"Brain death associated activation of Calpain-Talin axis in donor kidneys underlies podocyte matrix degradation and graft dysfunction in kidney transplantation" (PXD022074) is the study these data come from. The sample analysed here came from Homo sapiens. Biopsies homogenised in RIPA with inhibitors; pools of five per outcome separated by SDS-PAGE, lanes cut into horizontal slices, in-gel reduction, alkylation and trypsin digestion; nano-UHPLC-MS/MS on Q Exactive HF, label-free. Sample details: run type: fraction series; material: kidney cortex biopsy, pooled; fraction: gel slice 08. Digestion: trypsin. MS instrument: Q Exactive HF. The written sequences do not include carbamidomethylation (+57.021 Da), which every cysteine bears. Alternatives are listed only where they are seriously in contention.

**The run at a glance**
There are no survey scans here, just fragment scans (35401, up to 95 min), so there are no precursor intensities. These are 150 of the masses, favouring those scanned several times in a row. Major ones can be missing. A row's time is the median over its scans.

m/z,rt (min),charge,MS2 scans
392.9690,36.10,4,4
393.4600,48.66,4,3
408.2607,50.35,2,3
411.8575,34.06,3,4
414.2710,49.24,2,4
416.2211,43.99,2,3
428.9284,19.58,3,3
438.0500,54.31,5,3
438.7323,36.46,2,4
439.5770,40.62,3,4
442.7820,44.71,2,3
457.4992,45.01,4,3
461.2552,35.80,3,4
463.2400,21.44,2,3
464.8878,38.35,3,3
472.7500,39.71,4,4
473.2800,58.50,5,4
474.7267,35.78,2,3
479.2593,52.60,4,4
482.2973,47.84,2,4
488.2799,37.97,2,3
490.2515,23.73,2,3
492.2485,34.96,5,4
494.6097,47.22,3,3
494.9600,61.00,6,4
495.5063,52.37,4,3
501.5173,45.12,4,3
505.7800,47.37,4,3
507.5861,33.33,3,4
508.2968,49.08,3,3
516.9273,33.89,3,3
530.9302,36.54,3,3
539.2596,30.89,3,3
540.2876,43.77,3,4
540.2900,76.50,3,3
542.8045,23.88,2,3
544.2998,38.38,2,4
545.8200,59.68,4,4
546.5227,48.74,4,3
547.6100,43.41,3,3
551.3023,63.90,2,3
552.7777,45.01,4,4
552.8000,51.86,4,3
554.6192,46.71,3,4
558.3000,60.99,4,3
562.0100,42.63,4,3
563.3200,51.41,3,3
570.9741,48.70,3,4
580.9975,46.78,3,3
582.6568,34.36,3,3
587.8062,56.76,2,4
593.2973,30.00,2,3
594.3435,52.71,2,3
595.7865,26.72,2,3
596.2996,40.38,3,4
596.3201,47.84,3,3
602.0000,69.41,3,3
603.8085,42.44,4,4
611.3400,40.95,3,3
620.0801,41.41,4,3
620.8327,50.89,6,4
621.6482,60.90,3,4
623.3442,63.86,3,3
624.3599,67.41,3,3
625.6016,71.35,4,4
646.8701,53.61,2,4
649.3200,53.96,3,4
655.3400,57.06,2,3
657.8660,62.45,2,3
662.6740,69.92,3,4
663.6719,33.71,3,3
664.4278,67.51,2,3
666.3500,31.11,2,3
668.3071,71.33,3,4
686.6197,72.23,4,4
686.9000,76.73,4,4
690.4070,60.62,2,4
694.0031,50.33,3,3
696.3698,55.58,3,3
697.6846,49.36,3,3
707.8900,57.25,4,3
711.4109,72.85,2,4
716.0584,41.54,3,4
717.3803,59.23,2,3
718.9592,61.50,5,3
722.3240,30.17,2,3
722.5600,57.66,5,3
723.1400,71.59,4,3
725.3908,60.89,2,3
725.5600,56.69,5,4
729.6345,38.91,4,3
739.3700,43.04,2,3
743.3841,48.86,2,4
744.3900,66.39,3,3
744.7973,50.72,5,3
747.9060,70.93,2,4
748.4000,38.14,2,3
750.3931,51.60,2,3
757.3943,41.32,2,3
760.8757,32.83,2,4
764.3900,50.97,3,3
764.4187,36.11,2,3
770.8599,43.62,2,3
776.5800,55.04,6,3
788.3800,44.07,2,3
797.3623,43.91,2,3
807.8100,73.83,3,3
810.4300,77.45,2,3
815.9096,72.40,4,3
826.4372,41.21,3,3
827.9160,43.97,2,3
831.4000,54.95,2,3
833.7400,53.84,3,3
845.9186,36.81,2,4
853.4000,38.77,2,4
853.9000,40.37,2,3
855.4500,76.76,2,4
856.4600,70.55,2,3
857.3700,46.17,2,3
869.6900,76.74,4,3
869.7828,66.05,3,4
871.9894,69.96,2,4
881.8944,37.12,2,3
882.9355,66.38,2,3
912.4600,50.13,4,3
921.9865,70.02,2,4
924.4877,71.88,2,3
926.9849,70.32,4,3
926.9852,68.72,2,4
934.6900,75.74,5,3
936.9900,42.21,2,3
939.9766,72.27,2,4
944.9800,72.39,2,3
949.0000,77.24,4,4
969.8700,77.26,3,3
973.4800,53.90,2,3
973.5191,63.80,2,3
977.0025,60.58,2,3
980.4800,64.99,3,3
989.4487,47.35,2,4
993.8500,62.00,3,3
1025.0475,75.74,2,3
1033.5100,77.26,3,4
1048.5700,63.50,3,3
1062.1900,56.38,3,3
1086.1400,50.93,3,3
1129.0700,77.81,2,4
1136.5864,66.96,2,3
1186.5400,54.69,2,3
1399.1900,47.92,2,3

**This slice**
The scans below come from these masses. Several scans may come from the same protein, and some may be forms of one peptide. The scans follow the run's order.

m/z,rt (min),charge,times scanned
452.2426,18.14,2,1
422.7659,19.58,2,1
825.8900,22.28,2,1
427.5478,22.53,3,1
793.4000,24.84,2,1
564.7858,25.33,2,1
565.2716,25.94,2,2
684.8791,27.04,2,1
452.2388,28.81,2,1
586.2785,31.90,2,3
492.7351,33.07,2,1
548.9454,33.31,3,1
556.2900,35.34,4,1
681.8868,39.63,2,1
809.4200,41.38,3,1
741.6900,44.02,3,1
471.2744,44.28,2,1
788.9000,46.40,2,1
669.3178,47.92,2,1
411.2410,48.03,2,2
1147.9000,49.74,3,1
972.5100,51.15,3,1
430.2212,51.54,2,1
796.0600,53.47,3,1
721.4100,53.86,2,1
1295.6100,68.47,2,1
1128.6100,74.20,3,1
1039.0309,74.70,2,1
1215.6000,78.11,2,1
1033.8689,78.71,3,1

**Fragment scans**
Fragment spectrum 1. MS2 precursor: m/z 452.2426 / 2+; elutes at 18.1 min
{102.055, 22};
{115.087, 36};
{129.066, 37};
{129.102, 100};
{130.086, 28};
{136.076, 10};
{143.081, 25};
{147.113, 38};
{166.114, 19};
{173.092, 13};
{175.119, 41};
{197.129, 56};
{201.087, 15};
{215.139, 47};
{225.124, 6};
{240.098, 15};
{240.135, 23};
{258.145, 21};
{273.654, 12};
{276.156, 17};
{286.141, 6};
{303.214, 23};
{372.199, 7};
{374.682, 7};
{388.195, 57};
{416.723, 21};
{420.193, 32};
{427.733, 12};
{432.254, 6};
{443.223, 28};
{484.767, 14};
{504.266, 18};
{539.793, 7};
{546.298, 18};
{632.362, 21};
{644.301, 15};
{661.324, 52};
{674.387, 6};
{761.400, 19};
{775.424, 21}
Potential peptides:
#1 AAEKVEEK: very high
Fragment assignments: {"102.055": "imm E", "115.087": "a2", "129.102": "y1-H2O", "130.086": "y1-NH3", "143.081": "b2", "147.113": "y1", "258.145": "y2-H2O", "276.156": "y2", "372.199": "y6-H2O++", "416.723": "y7++", "504.266": "y4", "632.362": "y5", "761.400": "y6"}

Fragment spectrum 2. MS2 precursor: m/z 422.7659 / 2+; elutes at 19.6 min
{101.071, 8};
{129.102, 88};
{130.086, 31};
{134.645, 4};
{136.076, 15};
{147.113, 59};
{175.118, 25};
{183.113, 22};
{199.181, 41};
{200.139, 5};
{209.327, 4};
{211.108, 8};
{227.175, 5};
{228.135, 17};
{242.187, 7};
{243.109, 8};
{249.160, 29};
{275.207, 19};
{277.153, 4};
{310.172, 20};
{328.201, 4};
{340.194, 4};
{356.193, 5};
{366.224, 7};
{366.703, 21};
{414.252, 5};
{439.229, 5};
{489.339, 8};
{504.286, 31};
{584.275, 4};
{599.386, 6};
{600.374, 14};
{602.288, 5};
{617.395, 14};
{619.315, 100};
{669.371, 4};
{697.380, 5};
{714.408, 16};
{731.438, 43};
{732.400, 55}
Potential peptides:
#1 LNQTLKK: very high
Fragment assignments: {"101.071": "imm Q", "129.102": "y1-H2O", "130.086": "y1-NH3", "147.113": "y1", "200.139": "a2", "211.108": "b2-NH3", "228.135": "b2", "275.207": "y2", "328.201": "a3", "356.193": "b3", "366.224": "y6++", "414.252": "precursor-NH3++", "439.229": "b4-H2O", "489.339": "y4", "599.386": "y5-H2O", "600.374": "y5-NH3", "617.395": "y5", "714.408": "y6-NH3", "731.438": "y6"}

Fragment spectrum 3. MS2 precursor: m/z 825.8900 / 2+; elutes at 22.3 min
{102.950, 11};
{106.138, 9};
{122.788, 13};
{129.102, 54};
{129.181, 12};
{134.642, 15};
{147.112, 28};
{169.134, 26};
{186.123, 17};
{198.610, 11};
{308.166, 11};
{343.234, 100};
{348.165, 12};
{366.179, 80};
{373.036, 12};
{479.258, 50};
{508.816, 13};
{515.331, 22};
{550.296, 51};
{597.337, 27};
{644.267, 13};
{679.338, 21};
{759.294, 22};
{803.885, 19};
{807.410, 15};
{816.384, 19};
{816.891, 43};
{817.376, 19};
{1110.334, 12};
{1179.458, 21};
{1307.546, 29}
Potential peptides:
#1 QRDEDDEAYGKPVK picked at isotope +1: high
Fragment assignments: {"129.102": "y1-H2O", "147.112": "y1", "343.234": "y3", "644.267": "b5", "759.294": "b6", "816.384": "precursor-H2O++", "816.891": "precursor-NH3++", "1179.458": "b10", "1307.546": "b11"}

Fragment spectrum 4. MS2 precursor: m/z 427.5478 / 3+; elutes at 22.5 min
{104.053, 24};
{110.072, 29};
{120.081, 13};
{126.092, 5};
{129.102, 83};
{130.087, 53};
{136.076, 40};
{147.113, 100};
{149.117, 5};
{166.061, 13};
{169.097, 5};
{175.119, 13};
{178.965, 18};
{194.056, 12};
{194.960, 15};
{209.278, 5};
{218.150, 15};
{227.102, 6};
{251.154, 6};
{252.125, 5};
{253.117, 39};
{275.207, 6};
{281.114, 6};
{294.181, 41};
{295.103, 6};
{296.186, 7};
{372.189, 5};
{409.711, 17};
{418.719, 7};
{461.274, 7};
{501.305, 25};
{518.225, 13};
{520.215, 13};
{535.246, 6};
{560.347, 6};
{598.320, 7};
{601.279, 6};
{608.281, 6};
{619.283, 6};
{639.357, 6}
Potential peptides:
#1 (+42.01)-KNSYMNPEKK: moderate
Fragment assignments: {"104.053": "imm M", "129.102": "y1-H2O", "130.087": "y1-NH3", "136.076": "imm Y", "147.113": "y1", "227.102": "internal-PE", "251.154": "y4++", "275.207": "y2", "372.189": "b3", "501.305": "y4", "518.225": "b4-NH3", "535.246": "b4", "598.320": "y5-NH3"}

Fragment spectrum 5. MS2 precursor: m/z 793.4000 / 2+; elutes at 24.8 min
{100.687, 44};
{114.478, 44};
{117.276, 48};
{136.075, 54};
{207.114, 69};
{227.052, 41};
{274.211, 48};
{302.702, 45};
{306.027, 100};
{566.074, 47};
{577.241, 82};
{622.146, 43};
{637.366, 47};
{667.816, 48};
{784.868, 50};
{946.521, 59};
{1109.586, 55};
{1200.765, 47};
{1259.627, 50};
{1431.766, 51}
Potential peptides:
#1 AYQNYIKKN(+0.98)GEEK: low
Fragment assignments: {"136.075": "imm Y", "207.114": "a2", "577.241": "y5", "784.868": "precursor-NH3++", "946.521": "y8", "1109.586": "y9"}

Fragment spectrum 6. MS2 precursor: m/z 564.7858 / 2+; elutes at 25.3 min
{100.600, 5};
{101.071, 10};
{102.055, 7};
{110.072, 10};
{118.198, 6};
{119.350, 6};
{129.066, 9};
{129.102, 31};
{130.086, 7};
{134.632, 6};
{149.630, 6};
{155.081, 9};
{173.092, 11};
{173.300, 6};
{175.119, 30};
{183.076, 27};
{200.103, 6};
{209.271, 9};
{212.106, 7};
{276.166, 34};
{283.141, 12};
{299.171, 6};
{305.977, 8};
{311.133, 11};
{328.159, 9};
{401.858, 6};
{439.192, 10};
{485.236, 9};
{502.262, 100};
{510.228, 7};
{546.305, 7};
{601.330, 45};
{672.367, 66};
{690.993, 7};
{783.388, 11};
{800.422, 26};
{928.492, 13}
Potential peptides:
#1 EAGAQAVPETR: very high
Fragment assignments: {"101.071": "imm Q", "102.055": "a1", "129.066": "internal-AG", "173.092": "a2", "175.119": "y1", "183.076": "b2-H2O", "200.103": "internal-AQ", "276.166": "y2", "299.171": "internal-QAV", "311.133": "b4-H2O", "328.159": "internal-AGAQ", "439.192": "b5-H2O", "485.236": "y4-NH3", "502.262": "y4", "510.228": "b6-H2O", "601.330": "y5", "672.367": "y6", "800.422": "y7", "928.492": "y9"}

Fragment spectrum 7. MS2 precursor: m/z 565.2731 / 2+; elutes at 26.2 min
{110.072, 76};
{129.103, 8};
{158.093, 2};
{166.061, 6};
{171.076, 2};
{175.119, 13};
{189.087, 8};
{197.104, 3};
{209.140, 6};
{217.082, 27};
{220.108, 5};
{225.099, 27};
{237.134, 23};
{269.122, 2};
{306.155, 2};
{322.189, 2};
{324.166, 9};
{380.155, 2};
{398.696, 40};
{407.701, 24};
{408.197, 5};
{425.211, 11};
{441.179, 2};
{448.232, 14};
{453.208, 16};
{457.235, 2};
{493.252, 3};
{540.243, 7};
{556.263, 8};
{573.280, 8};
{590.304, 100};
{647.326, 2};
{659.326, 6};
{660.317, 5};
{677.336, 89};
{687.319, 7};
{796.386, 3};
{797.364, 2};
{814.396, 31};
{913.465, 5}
Potential peptides:
#1 TDVHSPGNFR: very high
Fragment assignments: {"110.072": "imm H", "158.093": "y1-NH3", "175.119": "y1", "189.087": "a2", "197.104": "internal-HS-CO", "209.140": "internal-VH-CO", "217.082": "b2", "225.099": "internal-HS", "237.134": "internal-VH", "269.122": "internal-PGN", "306.155": "internal-VHS-H2O", "322.189": "y2", "324.166": "internal-VHS", "398.696": "y7-H2O++", "407.701": "y7++", "425.211": "a4", "448.232": "y8-H2O++", "453.208": "b4", "457.235": "y8++", "493.252": "y4", "540.243": "b5", "556.263": "precursor-H2O++", "573.280": "y5-NH3", "590.304": "y5", "659.326": "y6-H2O", "677.336": "y6", "796.386": "y7-H2O", "797.364": "y7-NH3", "814.396": "y7", "913.465": "y8"}

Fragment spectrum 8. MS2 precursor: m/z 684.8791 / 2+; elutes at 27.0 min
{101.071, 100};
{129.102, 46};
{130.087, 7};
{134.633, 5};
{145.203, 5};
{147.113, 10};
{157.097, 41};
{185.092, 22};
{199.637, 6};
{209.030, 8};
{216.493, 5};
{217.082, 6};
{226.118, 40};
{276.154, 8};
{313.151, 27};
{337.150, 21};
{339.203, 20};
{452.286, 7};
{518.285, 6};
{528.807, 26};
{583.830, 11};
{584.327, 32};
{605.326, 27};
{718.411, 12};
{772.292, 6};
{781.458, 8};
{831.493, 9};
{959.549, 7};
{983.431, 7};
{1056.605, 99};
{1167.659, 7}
Potential peptides:
#1 SPQPQLLSNKEK: very high
Fragment assignments: {"101.071": "imm Q", "129.102": "y1-H2O", "130.087": "y1-NH3", "147.113": "y1", "157.097": "a2", "185.092": "b2", "226.118": "internal-PQ", "276.154": "y2", "313.151": "b3", "339.203": "internal-PQL", "452.286": "internal-PQLL", "528.807": "y9++", "583.830": "y10-H2O++", "584.327": "y10-NH3++", "605.326": "y5", "718.411": "y6", "831.493": "y7", "959.549": "y8", "1056.605": "y9"}

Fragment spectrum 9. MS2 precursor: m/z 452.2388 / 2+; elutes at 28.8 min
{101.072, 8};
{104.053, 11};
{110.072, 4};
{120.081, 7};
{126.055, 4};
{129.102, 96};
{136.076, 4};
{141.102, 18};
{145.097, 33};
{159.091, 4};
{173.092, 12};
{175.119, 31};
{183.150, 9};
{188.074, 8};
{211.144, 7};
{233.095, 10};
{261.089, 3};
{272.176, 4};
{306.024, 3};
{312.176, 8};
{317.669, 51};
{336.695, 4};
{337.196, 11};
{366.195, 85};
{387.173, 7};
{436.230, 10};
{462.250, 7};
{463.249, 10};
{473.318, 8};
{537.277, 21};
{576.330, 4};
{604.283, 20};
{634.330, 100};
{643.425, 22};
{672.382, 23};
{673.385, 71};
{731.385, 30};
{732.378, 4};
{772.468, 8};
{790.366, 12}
Potential peptides:
#1 TAPPTFNR: very high
Fragment assignments: {"120.081": "imm F", "145.097": "a2", "173.092": "b2", "175.119": "y1", "317.669": "y5++", "366.195": "y6++", "436.230": "y3", "537.277": "y4", "634.330": "y5", "731.385": "y6"}

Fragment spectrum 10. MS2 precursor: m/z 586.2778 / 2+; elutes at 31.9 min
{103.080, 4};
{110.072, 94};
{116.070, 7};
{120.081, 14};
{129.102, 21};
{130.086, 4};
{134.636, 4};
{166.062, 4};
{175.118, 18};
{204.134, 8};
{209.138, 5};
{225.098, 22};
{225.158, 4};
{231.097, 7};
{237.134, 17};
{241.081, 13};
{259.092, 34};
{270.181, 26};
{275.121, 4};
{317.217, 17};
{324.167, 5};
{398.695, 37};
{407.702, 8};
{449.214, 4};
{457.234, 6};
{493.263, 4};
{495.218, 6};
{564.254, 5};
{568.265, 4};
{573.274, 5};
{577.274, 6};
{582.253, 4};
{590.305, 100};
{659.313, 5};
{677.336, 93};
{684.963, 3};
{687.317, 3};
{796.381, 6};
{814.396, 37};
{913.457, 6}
Against scan 7, the neutral mass is about 42.01 Da heavier. The peaks in common include scan 7's y1, y5, y6, y7, y7++, y8 and y8++. Shifted by that mass: that scan's b2 to 259.092, b4 to 495.218, b5 to 582.253.
Potential peptides:
#1 (+42.01)-TDVHSPGNFR: high
Fragment assignments: {"110.072": "imm H", "116.070": "a1", "120.081": "imm F", "175.118": "y1", "209.138": "internal-VH-CO", "225.098": "internal-HS", "231.097": "a2", "237.134": "internal-VH", "241.081": "b2-H2O", "259.092": "b2", "324.167": "internal-VHS", "398.695": "y7-H2O++", "407.702": "y7++", "457.234": "y8++", "495.218": "b4", "573.274": "y5-NH3", "577.274": "precursor-H2O++", "582.253": "b5", "590.305": "y5", "677.336": "y6", "796.381": "y7-H2O", "814.396": "y7", "913.457": "y8"}

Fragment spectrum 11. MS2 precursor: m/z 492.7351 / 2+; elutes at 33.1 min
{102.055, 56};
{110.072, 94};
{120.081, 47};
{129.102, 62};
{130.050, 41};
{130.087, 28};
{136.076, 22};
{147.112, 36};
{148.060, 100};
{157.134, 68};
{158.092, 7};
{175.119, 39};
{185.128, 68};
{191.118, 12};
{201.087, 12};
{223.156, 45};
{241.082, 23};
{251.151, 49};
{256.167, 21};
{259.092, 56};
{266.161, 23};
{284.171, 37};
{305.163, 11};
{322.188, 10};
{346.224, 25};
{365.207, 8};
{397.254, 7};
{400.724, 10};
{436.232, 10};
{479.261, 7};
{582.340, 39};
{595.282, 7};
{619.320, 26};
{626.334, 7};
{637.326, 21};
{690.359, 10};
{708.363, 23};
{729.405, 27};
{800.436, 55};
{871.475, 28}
Potential peptides:
#1 HILDGTAEE: very high
Fragment assignments: {"102.055": "imm E", "110.072": "imm H", "130.050": "y1-H2O", "148.060": "y1", "223.156": "a2", "251.151": "b2", "259.092": "y2-H2O", "346.224": "b3-H2O", "479.261": "b4", "619.320": "b6-H2O", "637.326": "b6", "690.359": "b7-H2O", "708.363": "b7"}
Likely co-fragmented peptide: LAAFGQLHK [z=2] - y1 147.112, b2 185.128, b3 256.167, y2 284.171, y3 397.254, y5 582.340, y6 729.405, y7 800.436, y8 871.475

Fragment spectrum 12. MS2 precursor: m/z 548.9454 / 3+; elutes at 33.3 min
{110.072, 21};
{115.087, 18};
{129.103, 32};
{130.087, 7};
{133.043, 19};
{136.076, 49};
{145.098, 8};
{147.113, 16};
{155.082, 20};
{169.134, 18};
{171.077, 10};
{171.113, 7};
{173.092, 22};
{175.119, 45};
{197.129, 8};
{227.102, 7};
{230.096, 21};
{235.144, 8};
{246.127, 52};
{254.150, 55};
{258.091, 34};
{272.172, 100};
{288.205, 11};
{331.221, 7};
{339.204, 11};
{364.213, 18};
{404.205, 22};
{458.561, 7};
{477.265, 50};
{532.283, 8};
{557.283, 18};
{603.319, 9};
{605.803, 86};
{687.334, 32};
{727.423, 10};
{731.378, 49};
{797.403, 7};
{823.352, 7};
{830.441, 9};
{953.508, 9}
Potential peptides:
#1 ATVYPCPEPAVERR: very high
Fragment assignments: {"133.043": "imm C(cam)", "136.076": "imm Y", "145.098": "a2", "155.082": "b2-H2O", "171.113": "internal-AV", "173.092": "b2", "175.119": "y1", "227.102": "internal-PE", "230.096": "internal-PC-CO", "254.150": "b3-H2O", "258.091": "internal-PC", "331.221": "y2", "364.213": "y6++", "458.561": "y11+++", "477.265": "y8++", "532.283": "b5", "557.283": "y9++", "605.803": "y10++", "687.334": "y11++", "727.423": "y6", "953.508": "y8"}

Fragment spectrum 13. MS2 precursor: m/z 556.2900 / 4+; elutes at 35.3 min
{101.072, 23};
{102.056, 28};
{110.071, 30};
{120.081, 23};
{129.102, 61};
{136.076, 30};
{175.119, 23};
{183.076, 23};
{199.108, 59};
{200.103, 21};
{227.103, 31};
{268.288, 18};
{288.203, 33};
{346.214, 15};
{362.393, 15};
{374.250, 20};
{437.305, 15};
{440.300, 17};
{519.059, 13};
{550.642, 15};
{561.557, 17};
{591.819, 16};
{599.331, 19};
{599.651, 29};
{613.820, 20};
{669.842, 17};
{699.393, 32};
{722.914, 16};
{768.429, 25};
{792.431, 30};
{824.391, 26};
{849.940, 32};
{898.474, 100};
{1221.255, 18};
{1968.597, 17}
Potential peptides:
#1 AQPEPDGEAETRPDKLAQLR picked at isotope +1: high
Fragment assignments: {"101.072": "imm Q", "102.056": "imm E", "175.119": "y1", "183.076": "b2-NH3", "200.103": "b2", "288.203": "y2", "699.393": "y12++", "792.431": "y14++", "849.940": "y15++", "898.474": "y16++"}

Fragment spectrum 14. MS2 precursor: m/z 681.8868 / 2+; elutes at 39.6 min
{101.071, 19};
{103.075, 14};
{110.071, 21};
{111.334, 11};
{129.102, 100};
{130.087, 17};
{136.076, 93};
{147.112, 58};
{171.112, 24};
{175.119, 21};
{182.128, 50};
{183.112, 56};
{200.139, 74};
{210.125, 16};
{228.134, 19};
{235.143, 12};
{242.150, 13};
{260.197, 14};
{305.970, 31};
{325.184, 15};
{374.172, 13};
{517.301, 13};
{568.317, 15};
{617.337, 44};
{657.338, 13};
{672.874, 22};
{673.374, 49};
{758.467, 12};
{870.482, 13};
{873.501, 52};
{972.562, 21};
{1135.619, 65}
Potential peptides:
#1 QVYVDKLQELK: very high
Fragment assignments: {"101.071": "a1", "129.102": "y1-H2O", "130.087": "y1-NH3", "136.076": "imm Y", "147.112": "y1", "200.139": "a2", "210.125": "b2-H2O", "228.134": "b2", "242.150": "internal-LQ", "260.197": "y2", "374.172": "b3-NH3", "517.301": "y4", "568.317": "y9++", "672.874": "precursor-H2O++", "673.374": "precursor-NH3++", "758.467": "y6", "873.501": "y7", "972.562": "y8", "1135.619": "y9"}

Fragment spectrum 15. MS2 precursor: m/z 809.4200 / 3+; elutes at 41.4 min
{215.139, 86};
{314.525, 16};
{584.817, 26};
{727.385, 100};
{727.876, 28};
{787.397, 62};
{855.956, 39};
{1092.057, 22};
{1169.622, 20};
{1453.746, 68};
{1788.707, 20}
Potential peptides:
#1 ELSGGAEAGTVPTSPGKVPEDSLAR picked at isotope +1: low
Fragment assignments: {"215.139": "a2", "584.817": "y11++", "727.385": "y14++", "787.397": "y7", "855.956": "y17++", "1092.057": "y23++", "1453.746": "y14"}

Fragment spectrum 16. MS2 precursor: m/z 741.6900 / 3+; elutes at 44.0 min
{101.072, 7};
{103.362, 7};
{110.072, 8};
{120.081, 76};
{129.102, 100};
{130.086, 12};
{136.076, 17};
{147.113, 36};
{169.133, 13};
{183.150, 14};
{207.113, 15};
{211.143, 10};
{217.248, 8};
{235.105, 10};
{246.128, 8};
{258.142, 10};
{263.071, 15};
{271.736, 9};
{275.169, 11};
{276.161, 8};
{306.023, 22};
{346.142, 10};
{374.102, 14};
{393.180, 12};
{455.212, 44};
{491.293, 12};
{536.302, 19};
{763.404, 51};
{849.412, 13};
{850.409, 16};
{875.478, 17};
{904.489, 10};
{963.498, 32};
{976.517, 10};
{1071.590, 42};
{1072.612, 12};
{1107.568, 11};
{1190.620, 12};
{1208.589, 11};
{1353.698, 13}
Potential peptides:
#1 FSEM(+15.99)DAPLEDPVTKEEIQK picked at isotope +1: high
Fragment assignments: {"101.072": "imm Q", "120.081": "imm F", "129.102": "y1-H2O", "130.086": "y1-NH3", "147.113": "y1", "207.113": "a2", "235.105": "b2", "258.142": "y2-NH3", "275.169": "y2", "346.142": "b3-H2O", "455.212": "internal-PLED", "536.302": "y9++", "763.404": "y13++", "875.478": "y7", "1071.590": "y9"}

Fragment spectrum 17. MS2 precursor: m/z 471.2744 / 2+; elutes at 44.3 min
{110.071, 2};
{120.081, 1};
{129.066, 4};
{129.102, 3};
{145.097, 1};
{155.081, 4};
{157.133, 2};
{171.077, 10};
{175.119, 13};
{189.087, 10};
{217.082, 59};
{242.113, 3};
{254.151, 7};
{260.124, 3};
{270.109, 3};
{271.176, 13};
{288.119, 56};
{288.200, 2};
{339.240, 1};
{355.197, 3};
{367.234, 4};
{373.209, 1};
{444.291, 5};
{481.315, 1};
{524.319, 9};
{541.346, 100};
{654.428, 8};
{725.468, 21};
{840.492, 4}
Potential peptides:
#1 TDALPGVLR: very high
Fragment assignments: {"155.081": "internal-PG", "175.119": "y1", "189.087": "a2", "217.082": "b2", "254.151": "internal-PGV", "260.124": "a3", "270.109": "b3-H2O", "271.176": "y5++", "288.119": "b3", "288.200": "y2", "367.234": "internal-LPGV", "444.291": "y4", "524.319": "y5-NH3", "541.346": "y5", "654.428": "y6", "725.468": "y7", "840.492": "y8"}

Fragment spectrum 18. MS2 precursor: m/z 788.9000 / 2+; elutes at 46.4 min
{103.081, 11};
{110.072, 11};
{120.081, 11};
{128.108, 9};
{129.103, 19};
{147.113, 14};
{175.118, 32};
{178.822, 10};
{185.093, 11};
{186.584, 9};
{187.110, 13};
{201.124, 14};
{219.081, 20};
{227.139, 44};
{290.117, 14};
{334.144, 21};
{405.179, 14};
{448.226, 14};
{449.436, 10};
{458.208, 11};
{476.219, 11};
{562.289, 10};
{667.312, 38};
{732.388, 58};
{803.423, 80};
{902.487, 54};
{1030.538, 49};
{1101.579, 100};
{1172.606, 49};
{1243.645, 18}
Potential peptides:
#1 SVM(+15.99)AAAQVAGLNCLR: very high
Fragment assignments: {"175.118": "y1", "187.110": "b2", "219.081": "internal-M(+15.99)A", "290.117": "internal-M(+15.99)AA", "334.144": "b3", "405.179": "b4", "448.226": "y3", "458.208": "b5-H2O", "476.219": "b5", "732.388": "y6", "803.423": "y7", "902.487": "y8", "1030.538": "y9", "1101.579": "y10", "1172.606": "y11", "1243.645": "y12"}

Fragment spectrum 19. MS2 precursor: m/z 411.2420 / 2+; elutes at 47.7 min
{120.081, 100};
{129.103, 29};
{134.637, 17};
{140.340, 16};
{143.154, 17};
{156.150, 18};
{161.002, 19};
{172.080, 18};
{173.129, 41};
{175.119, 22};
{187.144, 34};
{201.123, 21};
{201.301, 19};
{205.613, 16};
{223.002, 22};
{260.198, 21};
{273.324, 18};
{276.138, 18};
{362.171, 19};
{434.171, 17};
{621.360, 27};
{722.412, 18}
Potential peptides:
#1 VTVFDLK: low
Fragment assignments: {"120.081": "imm F", "129.103": "y1-H2O", "173.129": "a2", "201.123": "b2", "260.198": "y2", "362.171": "internal-VFD", "621.360": "y5", "722.412": "y6"}

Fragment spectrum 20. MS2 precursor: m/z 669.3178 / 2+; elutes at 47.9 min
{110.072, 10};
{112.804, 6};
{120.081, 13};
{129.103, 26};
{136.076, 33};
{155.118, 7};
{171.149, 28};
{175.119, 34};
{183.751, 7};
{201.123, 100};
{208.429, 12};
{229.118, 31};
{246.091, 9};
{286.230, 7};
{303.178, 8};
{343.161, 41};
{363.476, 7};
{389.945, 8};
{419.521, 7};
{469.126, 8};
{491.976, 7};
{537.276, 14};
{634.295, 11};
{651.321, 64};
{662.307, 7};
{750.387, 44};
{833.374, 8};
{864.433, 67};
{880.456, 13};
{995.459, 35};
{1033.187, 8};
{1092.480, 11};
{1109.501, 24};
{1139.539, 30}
Potential peptides:
#1 DLNMNVNSFQR: very high
Fragment assignments: {"120.081": "imm F", "175.119": "y1", "201.123": "a2", "229.118": "b2", "246.091": "internal-NM", "303.178": "y2", "343.161": "b3", "537.276": "y4", "634.295": "y5-NH3", "651.321": "y5", "750.387": "y6", "864.433": "y7", "1092.480": "y9-NH3"}

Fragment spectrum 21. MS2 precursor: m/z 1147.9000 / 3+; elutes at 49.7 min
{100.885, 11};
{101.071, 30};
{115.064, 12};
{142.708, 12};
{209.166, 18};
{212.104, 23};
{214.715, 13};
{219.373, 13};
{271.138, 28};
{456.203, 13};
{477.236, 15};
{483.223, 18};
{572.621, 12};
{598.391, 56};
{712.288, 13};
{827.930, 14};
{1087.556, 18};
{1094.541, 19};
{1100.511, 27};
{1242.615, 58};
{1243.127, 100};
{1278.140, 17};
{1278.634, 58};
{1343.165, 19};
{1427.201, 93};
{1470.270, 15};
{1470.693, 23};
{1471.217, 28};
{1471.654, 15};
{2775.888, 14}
Potential peptides:
#1 AAQTESPAEAPSLTQ(+0.98)ESSPGSMDGDRAVAPAGILK picked at isotope +1: moderate
#2 AAQTESPAEAPSLTQESSPGSMDGDRAVAPAGILK picked at isotope +2: very low
Deamidation and a 13C precursor both add about 1 Da.
Fragment assignments, taking the likeliest candidate: {"101.071": "imm Q", "271.138": "b3", "483.223": "b5-H2O", "598.391": "y6", "827.930": "y17++", "1094.541": "y22++", "1243.127": "y25++", "1278.634": "y26++", "1343.165": "y27++", "1427.201": "y29++", "1470.693": "y30++"}

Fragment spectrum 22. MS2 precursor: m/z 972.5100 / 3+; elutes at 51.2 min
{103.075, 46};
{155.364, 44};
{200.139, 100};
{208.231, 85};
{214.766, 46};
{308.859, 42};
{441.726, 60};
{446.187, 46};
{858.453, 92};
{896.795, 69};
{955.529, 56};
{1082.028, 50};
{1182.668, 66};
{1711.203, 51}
Potential peptides:
#1 NLPAKDITGSSDPYCIVKVDNEPIIR picked at isotope +1: low
Fragment assignments: {"200.139": "a2", "858.453": "y14++", "955.529": "y8", "1082.028": "y19++", "1182.668": "y10"}

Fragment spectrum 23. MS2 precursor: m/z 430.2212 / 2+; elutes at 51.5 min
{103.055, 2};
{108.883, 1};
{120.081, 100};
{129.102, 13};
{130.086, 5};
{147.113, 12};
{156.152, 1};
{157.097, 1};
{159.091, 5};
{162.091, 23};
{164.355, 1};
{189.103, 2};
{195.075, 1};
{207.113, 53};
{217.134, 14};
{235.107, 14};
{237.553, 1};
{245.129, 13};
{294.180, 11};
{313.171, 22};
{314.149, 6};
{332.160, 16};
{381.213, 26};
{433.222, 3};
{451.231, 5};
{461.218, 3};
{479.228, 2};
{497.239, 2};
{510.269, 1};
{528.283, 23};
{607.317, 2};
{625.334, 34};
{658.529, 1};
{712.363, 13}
Potential peptides:
#1 FSPFSFK: very high
Fragment assignments: {"120.081": "imm F", "129.102": "y1-H2O", "130.086": "y1-NH3", "147.113": "y1", "207.113": "a2", "217.134": "internal-PF-CO", "235.107": "b2", "245.129": "internal-PF", "294.180": "y2", "313.171": "y5++", "314.149": "b3-H2O", "332.160": "b3", "381.213": "y3", "451.231": "a4", "461.218": "b4-H2O", "479.228": "b4", "510.269": "y4-H2O", "528.283": "y4", "607.317": "y5-H2O", "625.334": "y5", "712.363": "y6"}

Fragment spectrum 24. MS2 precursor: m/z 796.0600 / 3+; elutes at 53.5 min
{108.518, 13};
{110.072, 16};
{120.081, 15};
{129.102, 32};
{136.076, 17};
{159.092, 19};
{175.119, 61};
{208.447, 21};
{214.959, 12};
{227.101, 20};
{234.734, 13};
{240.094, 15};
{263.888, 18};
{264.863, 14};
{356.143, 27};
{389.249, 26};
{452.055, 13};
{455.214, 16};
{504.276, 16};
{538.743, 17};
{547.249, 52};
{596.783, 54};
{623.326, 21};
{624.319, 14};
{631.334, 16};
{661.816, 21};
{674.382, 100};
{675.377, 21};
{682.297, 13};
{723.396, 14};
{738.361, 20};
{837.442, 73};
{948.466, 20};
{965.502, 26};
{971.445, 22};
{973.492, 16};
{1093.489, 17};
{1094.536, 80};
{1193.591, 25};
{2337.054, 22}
Potential peptides:
#1 SKHNGVDPEEVVEQYGIDTIR picked at isotope +1: very high
Fragment assignments: {"110.072": "imm H", "136.076": "imm Y", "175.119": "y1", "227.101": "internal-PE", "356.143": "internal-PEE", "389.249": "y3", "455.214": "internal-PEEV", "504.276": "y4", "547.249": "b10++", "596.783": "b11++", "623.326": "b6", "674.382": "y6", "738.361": "b7", "837.442": "y7", "948.466": "y8-NH3", "965.502": "y8", "1093.489": "b10", "1094.536": "y9"}

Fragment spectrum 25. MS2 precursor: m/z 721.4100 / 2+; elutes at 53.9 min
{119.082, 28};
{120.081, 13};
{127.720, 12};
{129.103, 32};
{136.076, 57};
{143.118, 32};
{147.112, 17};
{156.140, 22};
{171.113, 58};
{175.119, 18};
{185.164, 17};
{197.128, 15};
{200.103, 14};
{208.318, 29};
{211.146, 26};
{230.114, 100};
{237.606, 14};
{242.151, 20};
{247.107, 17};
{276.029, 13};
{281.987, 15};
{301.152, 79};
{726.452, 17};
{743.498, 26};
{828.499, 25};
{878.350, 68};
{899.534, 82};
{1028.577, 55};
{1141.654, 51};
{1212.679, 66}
Potential peptides:
#1 TQALEAQIVALER: high
Fragment assignments: {"143.118": "internal-VA-CO", "171.113": "internal-VA", "175.119": "y1", "200.103": "internal-QA", "230.114": "b2", "242.151": "internal-QI", "301.152": "b3", "828.499": "y7", "899.534": "y8", "1028.577": "y9", "1141.654": "y10", "1212.679": "y11"}

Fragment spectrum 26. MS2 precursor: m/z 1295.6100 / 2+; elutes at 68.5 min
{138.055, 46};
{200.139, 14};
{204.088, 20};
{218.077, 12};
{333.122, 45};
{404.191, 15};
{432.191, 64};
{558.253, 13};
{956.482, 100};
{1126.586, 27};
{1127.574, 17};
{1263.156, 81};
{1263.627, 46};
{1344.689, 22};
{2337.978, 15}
Potential peptides:
#1 GM(+15.99)QVINPMGWDAFGLPAENAAVER picked at isotope +1: very low
#2 GM(+15.99)QVIN(+0.98)PMGWDAFGLPAENAAVER: very low
Deamidation and a 13C precursor both add about 1 Da.
Fragment assignments, taking the likeliest candidate: {"333.122": "b3", "432.191": "b4", "956.482": "y9", "1126.586": "y11", "1344.689": "y13"}

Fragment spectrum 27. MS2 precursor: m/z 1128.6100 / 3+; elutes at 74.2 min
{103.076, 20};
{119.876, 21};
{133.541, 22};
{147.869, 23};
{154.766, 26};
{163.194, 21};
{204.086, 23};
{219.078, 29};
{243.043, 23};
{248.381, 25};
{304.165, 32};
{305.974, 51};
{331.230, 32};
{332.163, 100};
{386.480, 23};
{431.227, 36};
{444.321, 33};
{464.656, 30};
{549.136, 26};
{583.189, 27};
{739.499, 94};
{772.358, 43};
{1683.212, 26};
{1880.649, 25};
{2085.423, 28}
Potential peptides:
#1 M(+15.99)ALVPGKDCLTPVMAVNMLTQQEVPVVILAK picked at isotope +2: low
#2 M(+15.99)ALVPGKDCLTPVMAVN(+0.98)MLTQQEVPVVILAK picked at isotope +1: very low
Deamidation and a 13C precursor both add about 1 Da.
Fragment assignments, taking the likeliest candidate: {"219.078": "b2", "304.165": "a3", "331.230": "y3", "332.163": "b3", "431.227": "b4", "444.321": "y4", "739.499": "y7"}

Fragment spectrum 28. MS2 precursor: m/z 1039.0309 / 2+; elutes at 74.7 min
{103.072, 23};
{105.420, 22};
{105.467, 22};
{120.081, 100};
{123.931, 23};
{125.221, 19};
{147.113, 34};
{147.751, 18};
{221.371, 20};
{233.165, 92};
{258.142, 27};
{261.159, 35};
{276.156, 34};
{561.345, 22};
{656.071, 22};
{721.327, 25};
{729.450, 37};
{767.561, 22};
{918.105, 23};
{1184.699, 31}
Potential peptides:
#1 FLEDEMQNEIVVQLLEK: high
Fragment assignments: {"120.081": "imm F", "147.113": "y1", "233.165": "a2", "258.142": "y2-H2O", "261.159": "b2", "276.156": "y2", "729.450": "y6", "1184.699": "y10"}

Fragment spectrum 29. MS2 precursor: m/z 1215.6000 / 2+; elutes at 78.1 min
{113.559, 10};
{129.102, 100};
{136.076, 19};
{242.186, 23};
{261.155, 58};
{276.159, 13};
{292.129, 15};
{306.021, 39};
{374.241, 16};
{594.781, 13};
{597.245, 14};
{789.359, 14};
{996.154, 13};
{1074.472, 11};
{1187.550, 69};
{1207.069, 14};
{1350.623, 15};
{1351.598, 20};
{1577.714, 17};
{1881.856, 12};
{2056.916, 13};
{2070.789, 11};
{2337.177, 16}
Potential peptides:
#1 NVVFIDM(+15.99)GHSAYQVLVCAFNK picked at isotope +2: low
#2 KNIFESFVDYVAVEQLDGDNK: very low
More than one sequence is compatible with the scan.
Fragment assignments, taking the likeliest candidate: {"129.102": "y1-H2O", "136.076": "imm Y", "261.155": "y2", "789.359": "b14++", "1187.550": "b11", "1350.623": "b12", "1577.714": "b14"}

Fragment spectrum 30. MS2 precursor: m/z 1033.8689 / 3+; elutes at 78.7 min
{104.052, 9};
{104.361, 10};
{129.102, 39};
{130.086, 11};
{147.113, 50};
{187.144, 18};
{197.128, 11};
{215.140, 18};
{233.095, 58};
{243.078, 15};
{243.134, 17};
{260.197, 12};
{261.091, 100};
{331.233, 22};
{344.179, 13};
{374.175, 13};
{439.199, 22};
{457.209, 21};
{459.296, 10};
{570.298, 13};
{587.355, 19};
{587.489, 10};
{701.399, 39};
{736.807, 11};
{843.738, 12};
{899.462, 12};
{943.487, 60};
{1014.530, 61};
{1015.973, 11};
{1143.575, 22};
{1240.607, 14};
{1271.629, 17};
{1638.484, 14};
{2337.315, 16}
Potential peptides:
#1 EMITLETVLEKLEGELQEANQNQQALK: high
Fragment assignments: {"104.052": "imm M", "129.102": "y1-H2O", "130.086": "y1-NH3", "147.113": "y1", "187.144": "internal-IT-CO", "197.128": "internal-IT-H2O", "215.140": "internal-IT", "233.095": "a2", "243.078": "b2-H2O", "243.134": "internal-LE", "260.197": "y2", "261.091": "b2", "331.233": "y3", "374.175": "b3", "457.209": "b4-H2O", "459.296": "y4", "570.298": "b5-H2O", "587.355": "y5", "701.399": "y6", "899.462": "b8-H2O", "943.487": "y8", "1014.530": "y9", "1143.575": "y10", "1271.629": "y11"}

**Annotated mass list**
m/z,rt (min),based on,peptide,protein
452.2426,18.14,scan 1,AAEKVEEK,RASA4 (or a close relative)
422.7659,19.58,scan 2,LNQTLKK,HSPA4L
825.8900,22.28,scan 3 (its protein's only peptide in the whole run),QRDEDDEAYGKPVK picked at isotope +1,SLC44A4 (rests on one peptide)
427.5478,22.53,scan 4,(+42.01)-KNSYMNPEKK (uncertain),"MME, if the peptide is right"
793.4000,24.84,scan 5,AYQNYIKKN(+0.98)GEEK (only a guess),"MME, if the peptide is right"
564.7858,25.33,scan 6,EAGAQAVPETR,KANK3
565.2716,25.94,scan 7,TDVHSPGNFR,MME
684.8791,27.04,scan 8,SPQPQLLSNKEK,LARS2
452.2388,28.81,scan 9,TAPPTFNR,ATP6V0A4
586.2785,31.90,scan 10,(+42.01)-TDVHSPGNFR,MME
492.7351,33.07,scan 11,HILDGTAEE,ATP6V0A4
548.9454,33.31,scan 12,ATVYPCPEPAVERR,ATP6V0A4
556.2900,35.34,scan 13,AQPEPDGEAETRPDKLAQLR picked at isotope +1,KANK3
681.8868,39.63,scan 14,QVYVDKLQELK,HSPA4L
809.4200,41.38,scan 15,ELSGGAEAGTVPTSPGKVPEDSLAR picked at isotope +1 (uncertain),"RASA4 (or a close relative), if the peptide is right"
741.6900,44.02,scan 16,FSEM(+15.99)DAPLEDPVTKEEIQK picked at isotope +1,ATP6V0A4
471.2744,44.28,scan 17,TDALPGVLR,LARS2
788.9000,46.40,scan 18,SVM(+15.99)AAAQVAGLNCLR,HSPA4L
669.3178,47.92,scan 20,DLNMNVNSFQR,ATP6V0A4
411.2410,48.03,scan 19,VTVFDLK (uncertain),"PWP2, if the peptide is right"
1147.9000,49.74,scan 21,AAQTESPAEAPSLTQ(+0.98)ESSPGSMDGDRAVAPAGILK picked at isotope +1 (uncertain),KANK3
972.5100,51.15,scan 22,NLPAKDITGSSDPYCIVKVDNEPIIR picked at isotope +1 (uncertain),"RASA4 (or a close relative), if the peptide is right"
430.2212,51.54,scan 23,FSPFSFK,ATP6V0A4
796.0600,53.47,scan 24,SKHNGVDPEEVVEQYGIDTIR picked at isotope +1,LARS2
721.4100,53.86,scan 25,TQALEAQIVALER,GOLGA1
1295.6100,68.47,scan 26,GM(+15.99)QVINPMGWDAFGLPAENAAVER picked at isotope +1 (only a guess),"LARS2, if the peptide is right"
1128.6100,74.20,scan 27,M(+15.99)ALVPGKDCLTPVMAVNMLTQQEVPVVILAK picked at isotope +2 (uncertain),"LARS2, if the peptide is right"
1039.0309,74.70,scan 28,FLEDEMQNEIVVQLLEK,ATP6V0A4
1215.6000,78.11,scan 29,NVVFIDM(+15.99)GHSAYQVLVCAFNK picked at isotope +2 (uncertain),"HSPA4L, if the peptide is right"
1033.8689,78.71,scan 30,EMITLETVLEKLEGELQEANQNQQALK,ATP6V0A4

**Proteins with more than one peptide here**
- Scans 2, 14 and 18: 3 peptides of Heat shock 70 kDa protein 4L (HSPA4L, O95757). These scans cover residues 155-169, 568-574 and 672-682 of its 839 residues. Scan 29 may belong here too.
- Scans 6, 13 and 21: 3 peptides of KN motif and ankyrin repeat domain-containing protein 3 (KANK3, Q6NY19). These scans cover residues 229-248, 313-323 and 412-446 of its 821 residues.
- Scans 8, 17 and 24: 3 peptides of Leucine--tRNA ligase, mitochondrial (LARS2, Q15031). These scans cover residues 643-663, 682-690 and 711-722 of its 903 residues. Scans 26 and 27 may belong here too.
- Scans 9, 11, 12, 16, 20, 23, 28 and 30: 8 peptides of V-type proton ATPase 116 kDa subunit a 4 (ATP6V0A4, Q9HBG4). These scans cover residues 39-49, 67-83, 92-118, 201-219, 244-257, 361-368 and 825-840 of its 840 residues.